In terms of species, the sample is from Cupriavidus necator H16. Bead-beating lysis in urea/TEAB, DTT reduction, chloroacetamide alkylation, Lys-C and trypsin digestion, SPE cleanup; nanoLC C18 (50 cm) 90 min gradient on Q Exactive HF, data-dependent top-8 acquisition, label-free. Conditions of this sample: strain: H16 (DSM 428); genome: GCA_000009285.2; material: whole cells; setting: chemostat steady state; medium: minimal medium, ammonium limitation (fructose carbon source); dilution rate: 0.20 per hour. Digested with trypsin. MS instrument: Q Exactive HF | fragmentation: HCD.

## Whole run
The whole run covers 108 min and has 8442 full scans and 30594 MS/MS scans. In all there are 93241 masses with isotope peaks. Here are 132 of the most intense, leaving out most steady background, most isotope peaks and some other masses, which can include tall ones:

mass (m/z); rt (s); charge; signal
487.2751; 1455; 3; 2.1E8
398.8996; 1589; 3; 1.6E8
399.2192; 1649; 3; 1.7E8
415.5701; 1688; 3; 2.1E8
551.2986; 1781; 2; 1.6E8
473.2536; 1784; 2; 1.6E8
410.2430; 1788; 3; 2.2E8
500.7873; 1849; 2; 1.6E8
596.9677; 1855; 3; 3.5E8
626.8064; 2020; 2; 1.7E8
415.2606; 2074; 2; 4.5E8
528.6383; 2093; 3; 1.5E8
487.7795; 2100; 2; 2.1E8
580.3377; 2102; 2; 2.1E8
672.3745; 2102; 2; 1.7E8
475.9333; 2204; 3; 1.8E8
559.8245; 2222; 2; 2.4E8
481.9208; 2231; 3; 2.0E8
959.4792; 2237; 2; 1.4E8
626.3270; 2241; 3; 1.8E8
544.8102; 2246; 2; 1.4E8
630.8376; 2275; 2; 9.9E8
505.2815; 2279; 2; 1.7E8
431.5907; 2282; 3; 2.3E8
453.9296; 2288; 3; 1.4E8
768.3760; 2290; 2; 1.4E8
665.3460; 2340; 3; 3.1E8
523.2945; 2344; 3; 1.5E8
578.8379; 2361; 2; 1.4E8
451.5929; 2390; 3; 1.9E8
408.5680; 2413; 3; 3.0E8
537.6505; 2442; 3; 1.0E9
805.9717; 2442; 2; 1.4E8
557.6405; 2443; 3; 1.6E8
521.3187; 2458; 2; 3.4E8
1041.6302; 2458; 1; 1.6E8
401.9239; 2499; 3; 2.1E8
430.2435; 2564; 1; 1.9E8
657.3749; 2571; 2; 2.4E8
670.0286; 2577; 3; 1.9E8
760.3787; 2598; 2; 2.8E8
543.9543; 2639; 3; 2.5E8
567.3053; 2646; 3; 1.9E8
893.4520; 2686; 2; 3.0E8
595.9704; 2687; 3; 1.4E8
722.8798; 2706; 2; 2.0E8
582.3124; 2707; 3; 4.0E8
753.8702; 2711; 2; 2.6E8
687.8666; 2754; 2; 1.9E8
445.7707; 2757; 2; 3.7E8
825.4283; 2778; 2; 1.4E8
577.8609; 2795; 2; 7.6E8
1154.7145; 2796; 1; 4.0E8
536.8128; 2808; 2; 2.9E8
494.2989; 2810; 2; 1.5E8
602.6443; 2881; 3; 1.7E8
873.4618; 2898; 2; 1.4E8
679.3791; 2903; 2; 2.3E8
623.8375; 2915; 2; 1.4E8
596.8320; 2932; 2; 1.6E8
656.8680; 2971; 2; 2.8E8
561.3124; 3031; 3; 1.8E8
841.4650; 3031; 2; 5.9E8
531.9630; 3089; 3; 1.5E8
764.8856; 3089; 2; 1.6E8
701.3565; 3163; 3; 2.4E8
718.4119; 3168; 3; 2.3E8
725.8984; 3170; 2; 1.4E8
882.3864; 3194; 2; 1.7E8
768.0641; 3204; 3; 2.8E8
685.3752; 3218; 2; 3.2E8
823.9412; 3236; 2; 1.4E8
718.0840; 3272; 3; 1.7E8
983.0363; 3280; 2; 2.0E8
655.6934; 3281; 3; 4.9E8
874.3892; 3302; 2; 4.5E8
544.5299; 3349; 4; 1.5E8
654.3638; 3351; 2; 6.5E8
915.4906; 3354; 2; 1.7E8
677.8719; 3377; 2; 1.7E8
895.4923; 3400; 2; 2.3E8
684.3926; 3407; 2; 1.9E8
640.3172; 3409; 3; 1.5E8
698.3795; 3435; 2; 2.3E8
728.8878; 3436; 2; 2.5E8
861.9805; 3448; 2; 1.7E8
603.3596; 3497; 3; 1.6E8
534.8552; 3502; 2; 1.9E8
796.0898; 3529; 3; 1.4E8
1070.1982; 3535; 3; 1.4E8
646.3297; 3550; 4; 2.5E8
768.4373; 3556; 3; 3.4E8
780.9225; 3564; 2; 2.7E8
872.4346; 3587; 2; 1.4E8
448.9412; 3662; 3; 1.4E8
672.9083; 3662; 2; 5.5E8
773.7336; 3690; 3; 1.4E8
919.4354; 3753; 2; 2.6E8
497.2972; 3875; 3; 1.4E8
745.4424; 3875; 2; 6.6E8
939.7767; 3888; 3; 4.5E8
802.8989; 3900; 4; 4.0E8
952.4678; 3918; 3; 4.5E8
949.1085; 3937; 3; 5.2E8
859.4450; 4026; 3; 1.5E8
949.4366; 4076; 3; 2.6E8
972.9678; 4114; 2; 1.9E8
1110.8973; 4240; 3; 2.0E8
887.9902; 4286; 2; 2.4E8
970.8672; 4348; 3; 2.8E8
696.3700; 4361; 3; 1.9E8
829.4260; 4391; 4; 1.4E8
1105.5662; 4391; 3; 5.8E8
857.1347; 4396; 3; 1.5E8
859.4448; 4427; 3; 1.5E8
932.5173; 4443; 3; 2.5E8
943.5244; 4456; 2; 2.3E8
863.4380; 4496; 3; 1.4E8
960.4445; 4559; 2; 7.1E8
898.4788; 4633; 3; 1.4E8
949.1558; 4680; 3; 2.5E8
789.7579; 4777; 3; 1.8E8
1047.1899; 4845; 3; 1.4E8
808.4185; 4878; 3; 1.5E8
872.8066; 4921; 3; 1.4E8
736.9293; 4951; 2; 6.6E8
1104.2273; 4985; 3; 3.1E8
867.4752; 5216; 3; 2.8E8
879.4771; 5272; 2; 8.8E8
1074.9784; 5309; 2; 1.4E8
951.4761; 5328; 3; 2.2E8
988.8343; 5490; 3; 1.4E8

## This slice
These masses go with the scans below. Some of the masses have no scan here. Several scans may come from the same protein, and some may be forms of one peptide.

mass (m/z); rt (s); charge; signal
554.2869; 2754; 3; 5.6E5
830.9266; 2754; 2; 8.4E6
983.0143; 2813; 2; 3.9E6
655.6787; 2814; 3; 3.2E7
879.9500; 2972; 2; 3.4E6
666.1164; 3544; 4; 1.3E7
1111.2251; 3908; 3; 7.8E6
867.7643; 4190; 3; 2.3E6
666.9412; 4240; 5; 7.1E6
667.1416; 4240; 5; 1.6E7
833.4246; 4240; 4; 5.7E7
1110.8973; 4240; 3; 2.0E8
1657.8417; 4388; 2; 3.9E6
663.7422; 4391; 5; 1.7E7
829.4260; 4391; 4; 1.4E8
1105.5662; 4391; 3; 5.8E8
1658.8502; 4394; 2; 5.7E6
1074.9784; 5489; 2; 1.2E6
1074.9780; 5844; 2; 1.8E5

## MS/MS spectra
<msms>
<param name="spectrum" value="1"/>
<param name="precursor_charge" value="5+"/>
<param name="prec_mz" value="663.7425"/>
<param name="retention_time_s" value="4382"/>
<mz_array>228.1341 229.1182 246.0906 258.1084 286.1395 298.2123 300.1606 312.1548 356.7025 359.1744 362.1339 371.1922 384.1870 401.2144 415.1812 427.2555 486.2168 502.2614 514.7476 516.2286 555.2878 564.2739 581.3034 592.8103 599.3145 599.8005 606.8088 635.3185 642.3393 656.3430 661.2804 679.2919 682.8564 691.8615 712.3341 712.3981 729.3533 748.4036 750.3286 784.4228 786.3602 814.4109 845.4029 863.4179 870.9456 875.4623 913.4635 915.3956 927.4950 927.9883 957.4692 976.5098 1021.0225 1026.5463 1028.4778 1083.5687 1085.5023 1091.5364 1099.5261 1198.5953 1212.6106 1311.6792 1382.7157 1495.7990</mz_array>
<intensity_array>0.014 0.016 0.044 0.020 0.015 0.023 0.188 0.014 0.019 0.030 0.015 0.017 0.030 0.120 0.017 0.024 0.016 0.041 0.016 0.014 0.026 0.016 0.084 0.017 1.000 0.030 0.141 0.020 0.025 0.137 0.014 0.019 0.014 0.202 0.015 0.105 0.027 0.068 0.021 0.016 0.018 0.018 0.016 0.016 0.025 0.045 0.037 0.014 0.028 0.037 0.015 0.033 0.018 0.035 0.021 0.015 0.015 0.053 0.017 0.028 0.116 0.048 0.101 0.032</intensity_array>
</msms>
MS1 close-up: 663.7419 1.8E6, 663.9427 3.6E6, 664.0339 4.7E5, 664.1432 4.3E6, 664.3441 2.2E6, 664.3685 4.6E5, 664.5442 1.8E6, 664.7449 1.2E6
Best candidate: LALEGDKGELGEVAIMNLADALDTYIPTPER (0.99)
Protein: Elongation factor Tu (tuf1, Q0K5Z9)
Marked peaks:
691.8615 b14^2+
300.1606 y5^2+
606.8088 b12^2+
656.3430 b13^2+
401.2144 y3
1212.6106 b12
712.3981 y6
1382.7157 b14
748.4036 b15^2+
1091.5364 y9
1311.6792 b13
875.4623 y7
246.0906 MN internal
502.2614 y4
913.4635 b9
927.9883 b18^2+ isotope
1026.5463 b10
976.5098 y8
1495.7990 b15
384.1870 y3-NH3
359.1744 IMN internal
927.4950 b18^2+
870.9456 b17^2+
427.2555 b4
298.2123 b3
258.1084 ADA internal
356.7025 y6^2+
371.1922 ALEG internal
415.1812 LEGD internal
229.1182 EV internal
784.4228 b8
1083.5687 b11
286.1395 GEV internal
228.1341 NL internal
682.8564 b14-H2O^2+

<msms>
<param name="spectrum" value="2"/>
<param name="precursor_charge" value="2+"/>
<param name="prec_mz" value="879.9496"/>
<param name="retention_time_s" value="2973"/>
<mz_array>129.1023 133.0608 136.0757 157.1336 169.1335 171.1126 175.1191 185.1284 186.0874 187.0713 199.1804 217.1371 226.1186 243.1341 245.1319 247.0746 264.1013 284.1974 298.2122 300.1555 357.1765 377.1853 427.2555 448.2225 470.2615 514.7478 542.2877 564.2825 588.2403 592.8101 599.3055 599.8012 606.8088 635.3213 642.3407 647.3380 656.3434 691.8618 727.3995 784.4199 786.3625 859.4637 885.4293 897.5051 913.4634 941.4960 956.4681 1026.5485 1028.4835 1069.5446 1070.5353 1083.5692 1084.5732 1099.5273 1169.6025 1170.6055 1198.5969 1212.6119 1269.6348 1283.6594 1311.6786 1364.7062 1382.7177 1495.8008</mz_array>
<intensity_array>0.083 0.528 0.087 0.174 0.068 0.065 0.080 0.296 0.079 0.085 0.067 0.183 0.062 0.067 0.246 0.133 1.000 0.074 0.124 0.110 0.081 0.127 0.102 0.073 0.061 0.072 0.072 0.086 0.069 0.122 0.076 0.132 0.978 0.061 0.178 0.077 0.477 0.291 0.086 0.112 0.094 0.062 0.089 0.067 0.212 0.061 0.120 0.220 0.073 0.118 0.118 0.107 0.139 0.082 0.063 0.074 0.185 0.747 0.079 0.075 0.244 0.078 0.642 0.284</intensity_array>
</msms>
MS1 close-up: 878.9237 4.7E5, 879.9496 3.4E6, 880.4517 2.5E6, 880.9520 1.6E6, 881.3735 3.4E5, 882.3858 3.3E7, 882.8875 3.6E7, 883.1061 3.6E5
Against scan 1, this peptide measures about 1555.79 Da lighter. Recurring here: that scan's b11, b12, b12^2+, b13, b13^2+, b14, b14^2+ and b15.
Best candidate: LALEGDKGELGEVAIMN (0.99)
Protein: Elongation factor Tu (tuf1, Q0K5Z9)
Marked peaks:
264.1013 y2
606.8088 b12^2+
1212.6119 b12
1382.7177 b14
133.0608 y1
656.3434 b13^2+
185.1284 b2
691.8618 b14^2+
1495.8008 b15
245.1319 IM internal
1311.6786 b13
1026.5485 b10
913.4634 b9
217.1371 IM-CO internal
157.1336 a2
1084.5732 b11 isotope
247.0746 y2-NH3
377.1853 y3
298.2122 b3
784.4199 b8
300.1555 LEG internal
1083.5692 b11
427.2555 b4
727.3995 b7
187.0713 EG internal
357.1765 GELG internal
1364.7062 b14-H2O
647.3380 b13-H2O^2+
599.3055 b6
284.1974 VAI internal
448.2225 y4
542.2877 b11^2+
243.1341 LE internal
171.1126 LG internal

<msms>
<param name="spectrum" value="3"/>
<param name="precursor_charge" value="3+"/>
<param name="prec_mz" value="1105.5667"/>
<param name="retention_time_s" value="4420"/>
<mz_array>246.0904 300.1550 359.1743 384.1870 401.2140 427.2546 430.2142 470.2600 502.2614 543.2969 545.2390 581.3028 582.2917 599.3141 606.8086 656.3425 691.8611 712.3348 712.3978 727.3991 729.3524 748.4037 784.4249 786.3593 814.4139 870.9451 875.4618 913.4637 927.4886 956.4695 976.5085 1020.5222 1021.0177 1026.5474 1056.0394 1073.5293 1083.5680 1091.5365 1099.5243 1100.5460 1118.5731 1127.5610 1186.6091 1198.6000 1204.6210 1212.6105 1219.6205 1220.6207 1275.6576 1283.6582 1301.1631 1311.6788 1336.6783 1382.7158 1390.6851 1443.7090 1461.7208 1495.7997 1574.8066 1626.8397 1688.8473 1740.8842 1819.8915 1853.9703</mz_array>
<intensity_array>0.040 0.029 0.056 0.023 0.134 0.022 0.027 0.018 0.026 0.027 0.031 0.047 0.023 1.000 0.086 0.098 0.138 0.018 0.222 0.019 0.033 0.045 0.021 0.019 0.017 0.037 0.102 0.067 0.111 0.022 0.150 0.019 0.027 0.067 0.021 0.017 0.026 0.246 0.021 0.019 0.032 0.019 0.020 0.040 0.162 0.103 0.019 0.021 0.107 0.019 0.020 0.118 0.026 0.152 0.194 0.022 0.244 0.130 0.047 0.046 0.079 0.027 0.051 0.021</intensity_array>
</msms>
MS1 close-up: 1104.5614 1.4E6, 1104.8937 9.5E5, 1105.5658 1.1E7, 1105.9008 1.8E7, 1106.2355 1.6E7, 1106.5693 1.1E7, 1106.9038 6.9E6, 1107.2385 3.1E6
The same neutral mass as scan 1, at another charge. The peaks in common include scan 1's b17^2+, b18^2+, y3, y4, y6, y7, y8 and y9.
Best candidate: LALEGDKGELGEVAIMNLADALDTYIPTPER (0.99)
Protein: Elongation factor Tu (tuf1, Q0K5Z9)
Marked peaks:
1091.5365 y9
1461.7208 y13
712.3978 y6
1390.6851 y12
1204.6210 y10
1382.7158 b14
976.5085 y8
691.8611 b14^2+
401.2140 y3
1495.7997 b15
1311.6788 b13
927.4886 b18^2+
1275.6576 y11
1212.6105 b12
875.4618 y7
656.3425 b13^2+
606.8086 b12^2+
1688.8473 y15
1026.5474 b10
913.4637 b9
359.1743 IMN internal
1819.8915 y16
1574.8066 y14
1626.8397 b16
748.4037 b15^2+
246.0904 MN internal
870.9451 b17^2+
300.1550 LEG internal
430.2142 AIMN internal
1021.0177 b20^2+ isotope
1740.8842 b17
502.2614 y4
1083.5680 b11
384.1870 y3-NH3
582.2917 y5-NH3
427.2546 b4
1443.7090 y13-H2O
1853.9703 b18
1220.6207 b24^2+
784.4249 b8
1056.0394 b21^2+
1186.6091 y10-H2O
1020.5222 b20^2+
727.3991 b7
1073.5293 y9-H2O

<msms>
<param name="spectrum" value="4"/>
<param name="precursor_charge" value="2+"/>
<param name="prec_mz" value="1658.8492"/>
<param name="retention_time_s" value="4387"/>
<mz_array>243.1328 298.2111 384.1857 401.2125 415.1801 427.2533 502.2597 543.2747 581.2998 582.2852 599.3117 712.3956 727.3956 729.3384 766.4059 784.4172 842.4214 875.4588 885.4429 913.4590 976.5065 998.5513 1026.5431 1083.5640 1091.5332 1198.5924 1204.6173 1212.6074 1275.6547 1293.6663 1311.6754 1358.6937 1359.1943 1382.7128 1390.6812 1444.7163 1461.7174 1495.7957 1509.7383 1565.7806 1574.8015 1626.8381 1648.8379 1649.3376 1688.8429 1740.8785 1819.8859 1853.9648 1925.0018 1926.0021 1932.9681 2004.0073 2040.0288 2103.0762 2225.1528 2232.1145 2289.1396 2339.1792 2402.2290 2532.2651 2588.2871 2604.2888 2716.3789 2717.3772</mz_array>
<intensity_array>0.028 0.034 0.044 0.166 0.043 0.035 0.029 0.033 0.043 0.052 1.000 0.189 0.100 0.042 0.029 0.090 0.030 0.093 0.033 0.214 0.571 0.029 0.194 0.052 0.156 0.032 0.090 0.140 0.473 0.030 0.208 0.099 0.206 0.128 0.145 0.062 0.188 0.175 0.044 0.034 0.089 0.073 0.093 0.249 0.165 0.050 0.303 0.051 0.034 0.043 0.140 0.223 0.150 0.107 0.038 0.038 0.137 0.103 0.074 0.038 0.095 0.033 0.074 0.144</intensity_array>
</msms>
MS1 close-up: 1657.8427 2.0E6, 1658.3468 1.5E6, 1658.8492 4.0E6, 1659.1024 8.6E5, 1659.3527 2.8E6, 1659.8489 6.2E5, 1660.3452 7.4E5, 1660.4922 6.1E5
Best candidate: LALEGDKGELGEVAIMNLADALDTYIPTPER as its M+2 isotope (0.99)
Protein: Elongation factor Tu (tuf1, Q0K5Z9)
Marked peaks:
976.5065 y8
1275.6547 y11
1819.8859 y16
1649.3376 prec-NH3^2+
2004.0073 y18
913.4590 b9
1311.6754 b13
1359.1943 b26^2+ isotope
1026.5431 b10
712.3956 y6
1461.7174 y13
1495.7957 b15
401.2125 y3
1688.8429 y15
1091.5332 y9
2040.0288 b20
1390.6812 y12
2717.3772 b26 isotope
1212.6074 b12
1932.9681 y17
2289.1396 y21
1382.7128 b14
2103.0762 y19
2339.1792 b23
727.3956 b7
1358.6937 b26^2+
2588.2871 y24
875.4588 y7
1648.8379 prec-H2O^2+
784.4172 b8
1204.6173 y10
1574.8015 y14
2716.3789 b26
2402.2290 y22
1626.8381 b16
1444.7163 y27^2+
1083.5640 b11
582.2852 y5-NH3
1853.9648 b18
1740.8785 b17
384.1857 y3-NH3
1926.0021 b19 isotope
415.1801 LEGD internal
2232.1145 y20
427.2533 b4
298.2111 b3
1565.7806 y29^2+
1925.0018 b19
1293.6663 b13-H2O
998.5513 a10
766.4059 b8-H2O
502.2597 y4
243.1328 LE internal

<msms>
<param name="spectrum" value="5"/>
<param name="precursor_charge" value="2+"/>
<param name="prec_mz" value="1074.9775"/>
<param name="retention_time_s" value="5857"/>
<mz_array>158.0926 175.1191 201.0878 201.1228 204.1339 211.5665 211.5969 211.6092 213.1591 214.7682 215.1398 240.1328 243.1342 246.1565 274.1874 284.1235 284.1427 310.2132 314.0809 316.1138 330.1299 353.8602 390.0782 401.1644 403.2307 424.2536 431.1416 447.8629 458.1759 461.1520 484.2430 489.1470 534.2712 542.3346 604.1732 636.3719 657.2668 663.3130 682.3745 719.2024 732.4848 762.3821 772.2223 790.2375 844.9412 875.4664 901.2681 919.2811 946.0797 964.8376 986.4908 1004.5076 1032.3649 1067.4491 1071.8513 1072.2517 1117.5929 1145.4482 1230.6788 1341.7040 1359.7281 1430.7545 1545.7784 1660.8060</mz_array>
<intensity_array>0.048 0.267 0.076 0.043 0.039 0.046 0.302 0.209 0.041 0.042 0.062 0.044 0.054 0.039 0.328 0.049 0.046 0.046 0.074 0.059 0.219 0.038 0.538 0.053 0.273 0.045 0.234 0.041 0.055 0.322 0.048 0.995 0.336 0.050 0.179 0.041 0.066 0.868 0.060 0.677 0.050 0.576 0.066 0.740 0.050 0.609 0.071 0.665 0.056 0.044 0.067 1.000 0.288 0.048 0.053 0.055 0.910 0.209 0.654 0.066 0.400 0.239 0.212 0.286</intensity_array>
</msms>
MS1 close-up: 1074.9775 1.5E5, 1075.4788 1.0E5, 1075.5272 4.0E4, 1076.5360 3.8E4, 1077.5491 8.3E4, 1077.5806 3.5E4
Best candidate: C[Pyro-carbamidomethyl]DMVDDAELLELVEMEVR (0.70); something unlisted (0.30)
Protein: Elongation factor Tu (tuf1, Q0K5Z9), if the peptide is right
Marked peaks:
1004.5076 y8
489.1470 b4
1117.5929 y9
663.3130 y5
790.2375 b7
719.2024 b6
919.2811 b8
1230.6788 y10
875.4664 y7
762.3821 y6
390.0782 b3
1359.7281 y11
534.2712 y4
274.1874 y2
461.1520 a4
1032.3649 b9
1660.8060 y14
403.2307 y3
175.1191 y1
1430.7545 y12
431.1416 DDAE internal
330.1299 VDD internal
1545.7784 y13
1145.4482 b10
604.1732 b5
201.0878 AE internal
901.2681 b8-H2O
986.4908 y8-H2O
1341.7040 y11-H2O
772.2223 b7-H2O
215.1398 EL-CO internal
316.1138 DAE internal
243.1342 EL internal
401.1644 VDDA internal
158.0926 y1-NH3
213.1591 LV internal

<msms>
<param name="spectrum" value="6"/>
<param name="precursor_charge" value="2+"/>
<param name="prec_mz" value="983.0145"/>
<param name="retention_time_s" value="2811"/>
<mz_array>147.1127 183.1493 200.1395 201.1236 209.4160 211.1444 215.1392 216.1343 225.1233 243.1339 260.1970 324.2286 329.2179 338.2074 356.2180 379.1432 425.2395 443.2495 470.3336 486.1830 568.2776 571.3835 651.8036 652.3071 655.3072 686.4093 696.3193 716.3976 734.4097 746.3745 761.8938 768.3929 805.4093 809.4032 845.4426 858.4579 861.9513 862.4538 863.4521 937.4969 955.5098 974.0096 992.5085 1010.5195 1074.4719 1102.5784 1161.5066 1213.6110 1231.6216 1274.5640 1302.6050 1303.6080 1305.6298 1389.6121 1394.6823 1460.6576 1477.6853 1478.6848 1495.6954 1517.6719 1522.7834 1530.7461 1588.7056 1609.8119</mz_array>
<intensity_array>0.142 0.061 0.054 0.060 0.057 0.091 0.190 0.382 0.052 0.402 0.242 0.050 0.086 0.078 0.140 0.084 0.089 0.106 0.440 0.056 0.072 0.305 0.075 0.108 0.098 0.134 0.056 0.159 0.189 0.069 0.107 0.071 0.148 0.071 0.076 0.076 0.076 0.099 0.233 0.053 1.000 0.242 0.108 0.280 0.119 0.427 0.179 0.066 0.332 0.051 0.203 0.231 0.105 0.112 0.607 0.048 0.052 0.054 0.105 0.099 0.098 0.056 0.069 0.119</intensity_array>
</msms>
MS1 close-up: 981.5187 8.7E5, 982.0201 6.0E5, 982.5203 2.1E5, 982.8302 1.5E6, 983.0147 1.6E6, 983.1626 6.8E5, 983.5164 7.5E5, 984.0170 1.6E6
Best candidate: ELLSKYEFPGDDTPIIK (0.99)
Protein: Elongation factor Tu (tuf1, Q0K5Z9)
Marked peaks:
955.5098 y9
1394.6823 y12
470.3336 y4
1102.5784 y10
243.1339 b2
216.1343 SK internal
1231.6216 y11
571.3835 y5
1010.5195 b8
974.0096 prec-H2O^2+
260.1970 y2
863.4521 b7
215.1392 a2
734.4097 b6
716.3976 b6-H2O
805.4093 y14^2+
147.1127 y1
356.2180 b3
686.4093 y6
1609.8119 y14
992.5085 b8-H2O
761.8938 y13^2+
443.2495 b4
1495.6954 b13
862.4538 y15^2+ isotope
1522.7834 y13
211.1444 PI internal
425.2395 b4-H2O
329.2179 LSK internal
338.2074 b3-H2O
845.4426 b7-H2O
858.4579 y8
861.9513 y15^2+
568.2776 KYEF internal
1213.6110 y11-H2O
183.1493 PI-CO internal
201.1236 LS internal
486.1830 PGDDT internal
1478.6848 b13-H2O isotope
937.4969 y9-H2O
225.1233 b2-H2O
1477.6853 b13-H2O
324.2286 PII internal

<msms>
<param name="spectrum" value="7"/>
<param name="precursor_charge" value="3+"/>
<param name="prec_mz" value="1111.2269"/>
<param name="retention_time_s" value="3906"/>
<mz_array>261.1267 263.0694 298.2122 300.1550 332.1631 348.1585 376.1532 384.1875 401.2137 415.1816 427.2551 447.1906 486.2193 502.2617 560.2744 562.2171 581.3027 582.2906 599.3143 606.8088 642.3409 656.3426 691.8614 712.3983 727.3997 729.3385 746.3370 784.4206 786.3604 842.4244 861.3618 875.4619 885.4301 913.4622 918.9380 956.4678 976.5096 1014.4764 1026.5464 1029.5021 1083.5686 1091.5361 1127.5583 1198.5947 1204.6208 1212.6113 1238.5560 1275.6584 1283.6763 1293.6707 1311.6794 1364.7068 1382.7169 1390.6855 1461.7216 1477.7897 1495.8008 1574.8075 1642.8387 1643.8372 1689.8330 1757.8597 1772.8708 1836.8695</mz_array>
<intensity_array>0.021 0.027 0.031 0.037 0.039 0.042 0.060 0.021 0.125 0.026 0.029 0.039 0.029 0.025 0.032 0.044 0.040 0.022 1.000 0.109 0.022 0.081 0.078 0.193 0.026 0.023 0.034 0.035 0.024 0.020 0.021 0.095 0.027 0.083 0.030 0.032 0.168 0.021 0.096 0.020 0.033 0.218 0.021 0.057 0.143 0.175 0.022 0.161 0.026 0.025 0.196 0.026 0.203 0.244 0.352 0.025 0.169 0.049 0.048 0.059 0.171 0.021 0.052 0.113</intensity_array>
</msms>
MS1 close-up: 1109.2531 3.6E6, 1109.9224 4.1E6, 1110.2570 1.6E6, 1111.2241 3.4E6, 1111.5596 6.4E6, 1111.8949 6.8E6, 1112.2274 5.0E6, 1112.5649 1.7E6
Compared with scan 3, this peptide measures about 16.98 Da heavier. Recurring here: that scan's y7, y8, y9, y10, y11, y12, y13 and y14. Moved by the same mass: that scan's b17 to 1757.8597, y16 to 1836.8695.
Best candidate: LALEGDKGELGEVAIM[Oxidation]N[Deamidated]LADALDTYIPTPER (0.99)
Protein: Elongation factor Tu (tuf1, Q0K5Z9)
Marked peaks:
1461.7216 y13
1390.6855 y12
1091.5361 y9
1382.7169 b14
1311.6794 b13
712.3983 y6
1212.6113 b12
1689.8330 y15
1495.8008 b15
976.5096 y8
1275.6584 y11
1204.6208 y10
401.2137 y3
1836.8695 y16
606.8088 b12^2+
1026.5464 b10
875.4619 y7
913.4622 b9
656.3426 b13^2+
691.8614 b14^2+
376.1532 IM[Oxidation]N[Deamidated] internal
1643.8372 b16 isotope
1772.8708 y16-CH4SO
1574.8075 y14
1642.8387 b16
447.1906 AIM[Oxidation]N[Deamidated] internal
332.1631 AIM[Oxidation] internal
300.1550 LEG internal
784.4206 b8
1083.5686 b11
298.2122 b3
918.9380 y16^2+
427.2551 b4
263.0694 M[Oxidation]N[Deamidated] internal
415.1816 LEGD internal
1283.6763 a13
1364.7068 b14-H2O
727.3997 b7
1293.6707 b13-H2O
502.2617 y4
1477.7897 b15-H2O
582.2906 y5-NH3
1757.8597 b17
384.1875 y3-NH3
261.1267 IM[Oxidation] internal

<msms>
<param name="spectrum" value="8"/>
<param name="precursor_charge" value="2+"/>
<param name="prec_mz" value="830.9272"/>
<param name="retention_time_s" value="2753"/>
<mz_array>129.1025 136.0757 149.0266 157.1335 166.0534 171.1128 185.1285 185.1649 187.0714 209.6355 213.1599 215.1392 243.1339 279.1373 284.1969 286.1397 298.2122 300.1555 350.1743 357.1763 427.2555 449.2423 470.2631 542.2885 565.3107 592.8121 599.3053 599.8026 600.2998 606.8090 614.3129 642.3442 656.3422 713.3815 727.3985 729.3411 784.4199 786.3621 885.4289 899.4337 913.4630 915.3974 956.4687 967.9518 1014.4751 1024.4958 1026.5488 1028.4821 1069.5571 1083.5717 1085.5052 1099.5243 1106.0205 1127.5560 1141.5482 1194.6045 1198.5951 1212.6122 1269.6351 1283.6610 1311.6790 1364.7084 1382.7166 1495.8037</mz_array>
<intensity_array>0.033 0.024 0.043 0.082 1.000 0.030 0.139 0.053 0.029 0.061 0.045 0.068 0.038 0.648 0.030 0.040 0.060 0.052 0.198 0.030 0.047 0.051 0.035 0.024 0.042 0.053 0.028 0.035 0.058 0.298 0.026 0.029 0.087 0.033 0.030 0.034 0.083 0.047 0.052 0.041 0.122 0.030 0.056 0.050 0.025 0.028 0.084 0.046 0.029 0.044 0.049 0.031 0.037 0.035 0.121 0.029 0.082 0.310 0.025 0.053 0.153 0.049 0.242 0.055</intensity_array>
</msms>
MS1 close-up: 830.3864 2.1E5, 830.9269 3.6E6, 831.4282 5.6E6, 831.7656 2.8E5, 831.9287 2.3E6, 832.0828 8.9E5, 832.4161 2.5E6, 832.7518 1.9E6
Compared with scan 2, the neutral mass is about 98.04 Da lighter. Shared peaks include that scan's b11, b11^2+, b12, b12^2+, b13, b13^2+, b14 and b15. Shifted by that mass: scan 2's y2 to 166.0534 (y1 here), y3 to 279.1373 (y2 here), y4 to 350.1743 (y3 here).
Best candidate: LALEGDKGELGEVAIM[Oxidation] (0.99)
Protein: Elongation factor Tu (tuf1, Q0K5Z9)
Marked peaks:
166.0534 y1
279.1373 y2
1212.6122 b12
606.8090 b12^2+
1382.7166 b14
350.1743 y3
1311.6790 b13
185.1285 b2
913.4630 b9
656.3422 b13^2+
1026.5488 b10
784.4199 b8
157.1335 a2
215.1392 y2-CH4SO
298.2122 b3
1495.8037 b15
300.1555 LEG internal
449.2423 y4
1364.7084 b14-H2O
427.2555 b4
1083.5717 b11
286.1397 GEV internal
243.1339 LE internal
727.3985 b7
284.1969 VAI internal
171.1128 LG internal
357.1763 GELG internal
187.0714 EG internal
1194.6045 b12-H2O
599.3053 b6
542.2885 b11^2+

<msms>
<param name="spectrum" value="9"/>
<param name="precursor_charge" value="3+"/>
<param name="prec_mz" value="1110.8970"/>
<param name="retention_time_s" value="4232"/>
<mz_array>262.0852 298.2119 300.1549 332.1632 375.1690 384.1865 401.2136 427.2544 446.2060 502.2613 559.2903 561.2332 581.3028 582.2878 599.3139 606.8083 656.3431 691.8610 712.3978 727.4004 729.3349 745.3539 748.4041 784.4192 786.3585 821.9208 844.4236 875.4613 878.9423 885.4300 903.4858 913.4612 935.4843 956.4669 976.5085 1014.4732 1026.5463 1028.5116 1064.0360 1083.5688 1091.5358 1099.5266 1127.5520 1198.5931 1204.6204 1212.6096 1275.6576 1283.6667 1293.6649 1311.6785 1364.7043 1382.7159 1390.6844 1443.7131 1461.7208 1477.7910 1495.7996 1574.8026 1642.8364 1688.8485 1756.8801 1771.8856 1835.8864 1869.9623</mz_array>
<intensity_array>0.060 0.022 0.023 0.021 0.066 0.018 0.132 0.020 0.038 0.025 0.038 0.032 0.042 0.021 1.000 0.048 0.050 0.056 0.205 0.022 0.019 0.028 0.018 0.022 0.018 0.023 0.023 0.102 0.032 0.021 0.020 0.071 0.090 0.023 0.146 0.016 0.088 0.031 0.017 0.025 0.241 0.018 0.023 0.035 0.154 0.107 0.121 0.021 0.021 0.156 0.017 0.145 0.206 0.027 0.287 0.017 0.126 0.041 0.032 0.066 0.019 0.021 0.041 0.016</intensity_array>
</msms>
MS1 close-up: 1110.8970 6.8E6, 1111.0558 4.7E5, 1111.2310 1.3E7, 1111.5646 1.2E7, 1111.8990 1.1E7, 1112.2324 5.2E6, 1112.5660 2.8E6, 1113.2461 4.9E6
Relative to scan 7, the neutral mass is about 0.99 Da lighter. Recurring here: that scan's y7, y8, y9, y10, y11, y12, y13 and y14. Moved by the same mass: scan 7's b17 to 1756.8801, y15 to 1688.8485, y16 to 1835.8864.
Best candidate: LALEGDKGELGEVAIM[Oxidation]NLADALDTYIPTPER (0.99)
Protein: Elongation factor Tu (tuf1, Q0K5Z9)
Marked peaks:
1461.7208 y13
1091.5358 y9
1390.6844 y12
712.3978 y6
1311.6785 b13
1204.6204 y10
976.5085 y8
1382.7159 b14
401.2136 y3
1495.7996 b15
1275.6576 y11
1212.6096 b12
875.4613 y7
935.4843 b18^2+
1026.5463 b10
913.4612 b9
1688.8485 y15
375.1690 IM[Oxidation]N internal
262.0852 M[Oxidation]N internal
691.8610 b14^2+
656.3431 b13^2+
606.8083 b12^2+
1835.8864 y16
1574.8026 y14
446.2060 AIM[Oxidation]N internal
878.9423 b17^2+
1642.8364 b16
1028.5116 b20^2+
1443.7131 y13-H2O
1083.5688 b11
502.2613 y4
300.1549 LEG internal
821.9208 b16^2+
784.4192 b8
727.4004 b7
298.2119 b3
332.1632 AIM[Oxidation] internal
582.2878 y5-NH3
1293.6649 b13-H2O
1771.8856 y16-CH4SO
427.2544 b4
1756.8801 b17
748.4041 b15^2+
384.1865 y3-NH3
1064.0360 b21^2+
1477.7910 b15-H2O
1364.7043 b14-H2O
1869.9623 b18

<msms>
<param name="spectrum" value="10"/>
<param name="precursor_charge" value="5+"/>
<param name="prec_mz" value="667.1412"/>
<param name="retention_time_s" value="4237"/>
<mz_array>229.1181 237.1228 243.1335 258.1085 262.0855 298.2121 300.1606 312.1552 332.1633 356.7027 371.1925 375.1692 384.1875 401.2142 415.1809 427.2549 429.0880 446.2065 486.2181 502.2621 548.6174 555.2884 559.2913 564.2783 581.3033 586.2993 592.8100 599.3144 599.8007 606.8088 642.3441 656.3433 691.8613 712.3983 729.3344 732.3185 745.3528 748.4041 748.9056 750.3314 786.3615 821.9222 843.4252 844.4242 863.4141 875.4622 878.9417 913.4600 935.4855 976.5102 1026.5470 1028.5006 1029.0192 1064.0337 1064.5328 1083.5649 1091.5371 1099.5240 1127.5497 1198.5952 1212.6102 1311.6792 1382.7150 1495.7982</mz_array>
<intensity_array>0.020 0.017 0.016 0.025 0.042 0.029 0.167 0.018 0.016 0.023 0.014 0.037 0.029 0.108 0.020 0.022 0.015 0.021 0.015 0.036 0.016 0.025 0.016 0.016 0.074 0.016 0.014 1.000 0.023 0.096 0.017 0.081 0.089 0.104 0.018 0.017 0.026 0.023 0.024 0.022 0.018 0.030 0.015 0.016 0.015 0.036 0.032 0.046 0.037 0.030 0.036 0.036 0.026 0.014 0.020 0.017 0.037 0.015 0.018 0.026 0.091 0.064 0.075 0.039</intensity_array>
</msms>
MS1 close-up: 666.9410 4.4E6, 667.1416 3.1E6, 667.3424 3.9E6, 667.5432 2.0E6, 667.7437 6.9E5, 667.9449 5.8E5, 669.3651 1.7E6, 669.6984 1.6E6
Best candidate: LALEGDKGELGEVAIM[Oxidation]NLADALDTYIPTPER as its M+1 isotope (0.99)
Protein: Elongation factor Tu (tuf1, Q0K5Z9)
Marked peaks:
300.1606 y5^2+
401.2142 y3
712.3983 y6
606.8088 b12^2+
1212.6102 b12
691.8613 b14^2+
656.3433 b13^2+
1382.7150 b14
1311.6792 b13
913.4600 b9
262.0855 M[Oxidation]N internal
1495.7982 b15
375.1692 IM[Oxidation]N internal
935.4855 b18^2+
1091.5371 y9
502.2621 y4
875.4622 y7
1026.5470 b10
878.9417 b17^2+
821.9222 b16^2+
976.5102 y8
298.2121 b3
384.1875 y3-NH3
258.1085 ADA internal
748.9056 b15^2+ isotope
356.7027 y6^2+
748.4041 b15^2+
427.2549 b4
446.2065 AIM[Oxidation]N internal
1064.5328 b21^2+ isotope
229.1181 EV internal
415.1809 LEGD internal
1083.5649 b11
332.1633 AIM[Oxidation] internal
243.1335 LE internal
371.1925 ALEG internal
1064.0337 b21^2+

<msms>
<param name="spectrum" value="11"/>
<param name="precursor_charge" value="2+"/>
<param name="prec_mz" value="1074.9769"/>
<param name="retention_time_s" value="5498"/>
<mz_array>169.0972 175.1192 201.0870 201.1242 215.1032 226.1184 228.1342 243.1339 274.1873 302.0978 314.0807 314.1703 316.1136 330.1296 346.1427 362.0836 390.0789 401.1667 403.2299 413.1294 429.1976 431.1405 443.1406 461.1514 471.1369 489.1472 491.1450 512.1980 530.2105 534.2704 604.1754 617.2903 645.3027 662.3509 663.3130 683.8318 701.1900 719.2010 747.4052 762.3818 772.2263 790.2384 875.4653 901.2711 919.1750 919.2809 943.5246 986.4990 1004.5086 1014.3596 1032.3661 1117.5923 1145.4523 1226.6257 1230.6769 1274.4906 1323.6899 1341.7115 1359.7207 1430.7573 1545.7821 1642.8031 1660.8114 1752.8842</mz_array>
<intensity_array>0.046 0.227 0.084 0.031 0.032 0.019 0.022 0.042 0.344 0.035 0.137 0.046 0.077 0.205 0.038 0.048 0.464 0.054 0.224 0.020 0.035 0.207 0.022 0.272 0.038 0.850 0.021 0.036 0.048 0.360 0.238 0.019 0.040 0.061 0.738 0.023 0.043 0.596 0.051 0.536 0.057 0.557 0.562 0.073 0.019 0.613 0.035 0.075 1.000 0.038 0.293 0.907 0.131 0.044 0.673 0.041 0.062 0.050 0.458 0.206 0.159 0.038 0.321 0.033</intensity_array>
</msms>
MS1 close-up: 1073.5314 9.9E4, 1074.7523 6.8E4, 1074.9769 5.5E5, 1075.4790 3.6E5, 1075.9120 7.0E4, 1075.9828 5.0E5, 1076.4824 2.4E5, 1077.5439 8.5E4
Best candidate: C[Pyro-carbamidomethyl]DMVDDAELLELVEMEVR (0.70); something unlisted (0.30)
Protein: Elongation factor Tu (tuf1, Q0K5Z9), if the peptide is right
Marked peaks:
1004.5086 y8
1117.5923 y9
489.1472 b4
663.3130 y5
1230.6769 y10
919.2809 b8
719.2010 b6
875.4653 y7
790.2384 b7
762.3818 y6
390.0789 b3
1359.7207 y11
534.2704 y4
274.1873 y2
1660.8114 y14
1032.3661 b9
461.1514 a4
604.1754 b5
175.1192 y1
403.2299 y3
431.1405 DDAE internal
1430.7573 y12
330.1296 VDD internal
1545.7821 y13
1145.4523 b10
201.0870 AE internal
316.1136 DAE internal
986.4990 y8-H2O
901.2711 b8-H2O
772.2263 b7-H2O
401.1667 VDDA internal
1341.7115 y11-H2O
362.0836 a3
314.1703 AEL internal
701.1900 b6-H2O
243.1339 EL internal
1274.4906 b11
645.3027 y5-H2O
1642.8031 y14-H2O
1014.3596 b9-H2O
471.1369 b4-H2O
346.1427 DMV internal
302.0978 DDA internal
429.1976 DAEL internal
215.1032 VD internal

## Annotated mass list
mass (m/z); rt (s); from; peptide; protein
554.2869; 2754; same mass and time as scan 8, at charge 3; LALEGDKGELGEVAIM[Oxidation]; tuf1
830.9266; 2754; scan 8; LALEGDKGELGEVAIM[Oxidation]; tuf1
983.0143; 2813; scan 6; ELLSKYEFPGDDTPIIK; tuf1
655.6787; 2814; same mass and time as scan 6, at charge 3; ELLSKYEFPGDDTPIIK; tuf1
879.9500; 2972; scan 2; LALEGDKGELGEVAIMN; tuf1
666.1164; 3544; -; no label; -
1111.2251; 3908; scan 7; LALEGDKGELGEVAIM[Oxidation]N[Deamidated]LADALDTYIPTPER; tuf1
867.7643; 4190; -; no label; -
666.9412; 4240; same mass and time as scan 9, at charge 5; LALEGDKGELGEVAIM[Oxidation]NLADALDTYIPTPER; tuf1
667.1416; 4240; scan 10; LALEGDKGELGEVAIM[Oxidation]NLADALDTYIPTPER as its M+1 isotope; tuf1
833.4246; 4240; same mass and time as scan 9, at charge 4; LALEGDKGELGEVAIM[Oxidation]NLADALDTYIPTPER; tuf1
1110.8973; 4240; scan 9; LALEGDKGELGEVAIM[Oxidation]NLADALDTYIPTPER; tuf1
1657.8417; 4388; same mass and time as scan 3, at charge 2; LALEGDKGELGEVAIMNLADALDTYIPTPER; tuf1
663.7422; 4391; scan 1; LALEGDKGELGEVAIMNLADALDTYIPTPER; tuf1
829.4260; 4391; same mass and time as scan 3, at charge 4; LALEGDKGELGEVAIMNLADALDTYIPTPER; tuf1
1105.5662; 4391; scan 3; LALEGDKGELGEVAIMNLADALDTYIPTPER; tuf1
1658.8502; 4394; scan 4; LALEGDKGELGEVAIMNLADALDTYIPTPER as its M+2 isotope; tuf1
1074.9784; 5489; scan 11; C[Pyro-carbamidomethyl]DMVDDAELLELVEMEVR (uncertain); tuf1, if the peptide is right
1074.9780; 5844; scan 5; C[Pyro-carbamidomethyl]DMVDDAELLELVEMEVR (uncertain); tuf1, if the peptide is right

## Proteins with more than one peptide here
- Scans 1, 2, 3, 4, 6, 7, 8, 9 and 10: 4 peptides of Elongation factor Tu (tuf1, Q0K5Z9). These scans cover residues 156-172 and 177-207 of its 396 residues. Scans 5 and 11 may belong here too.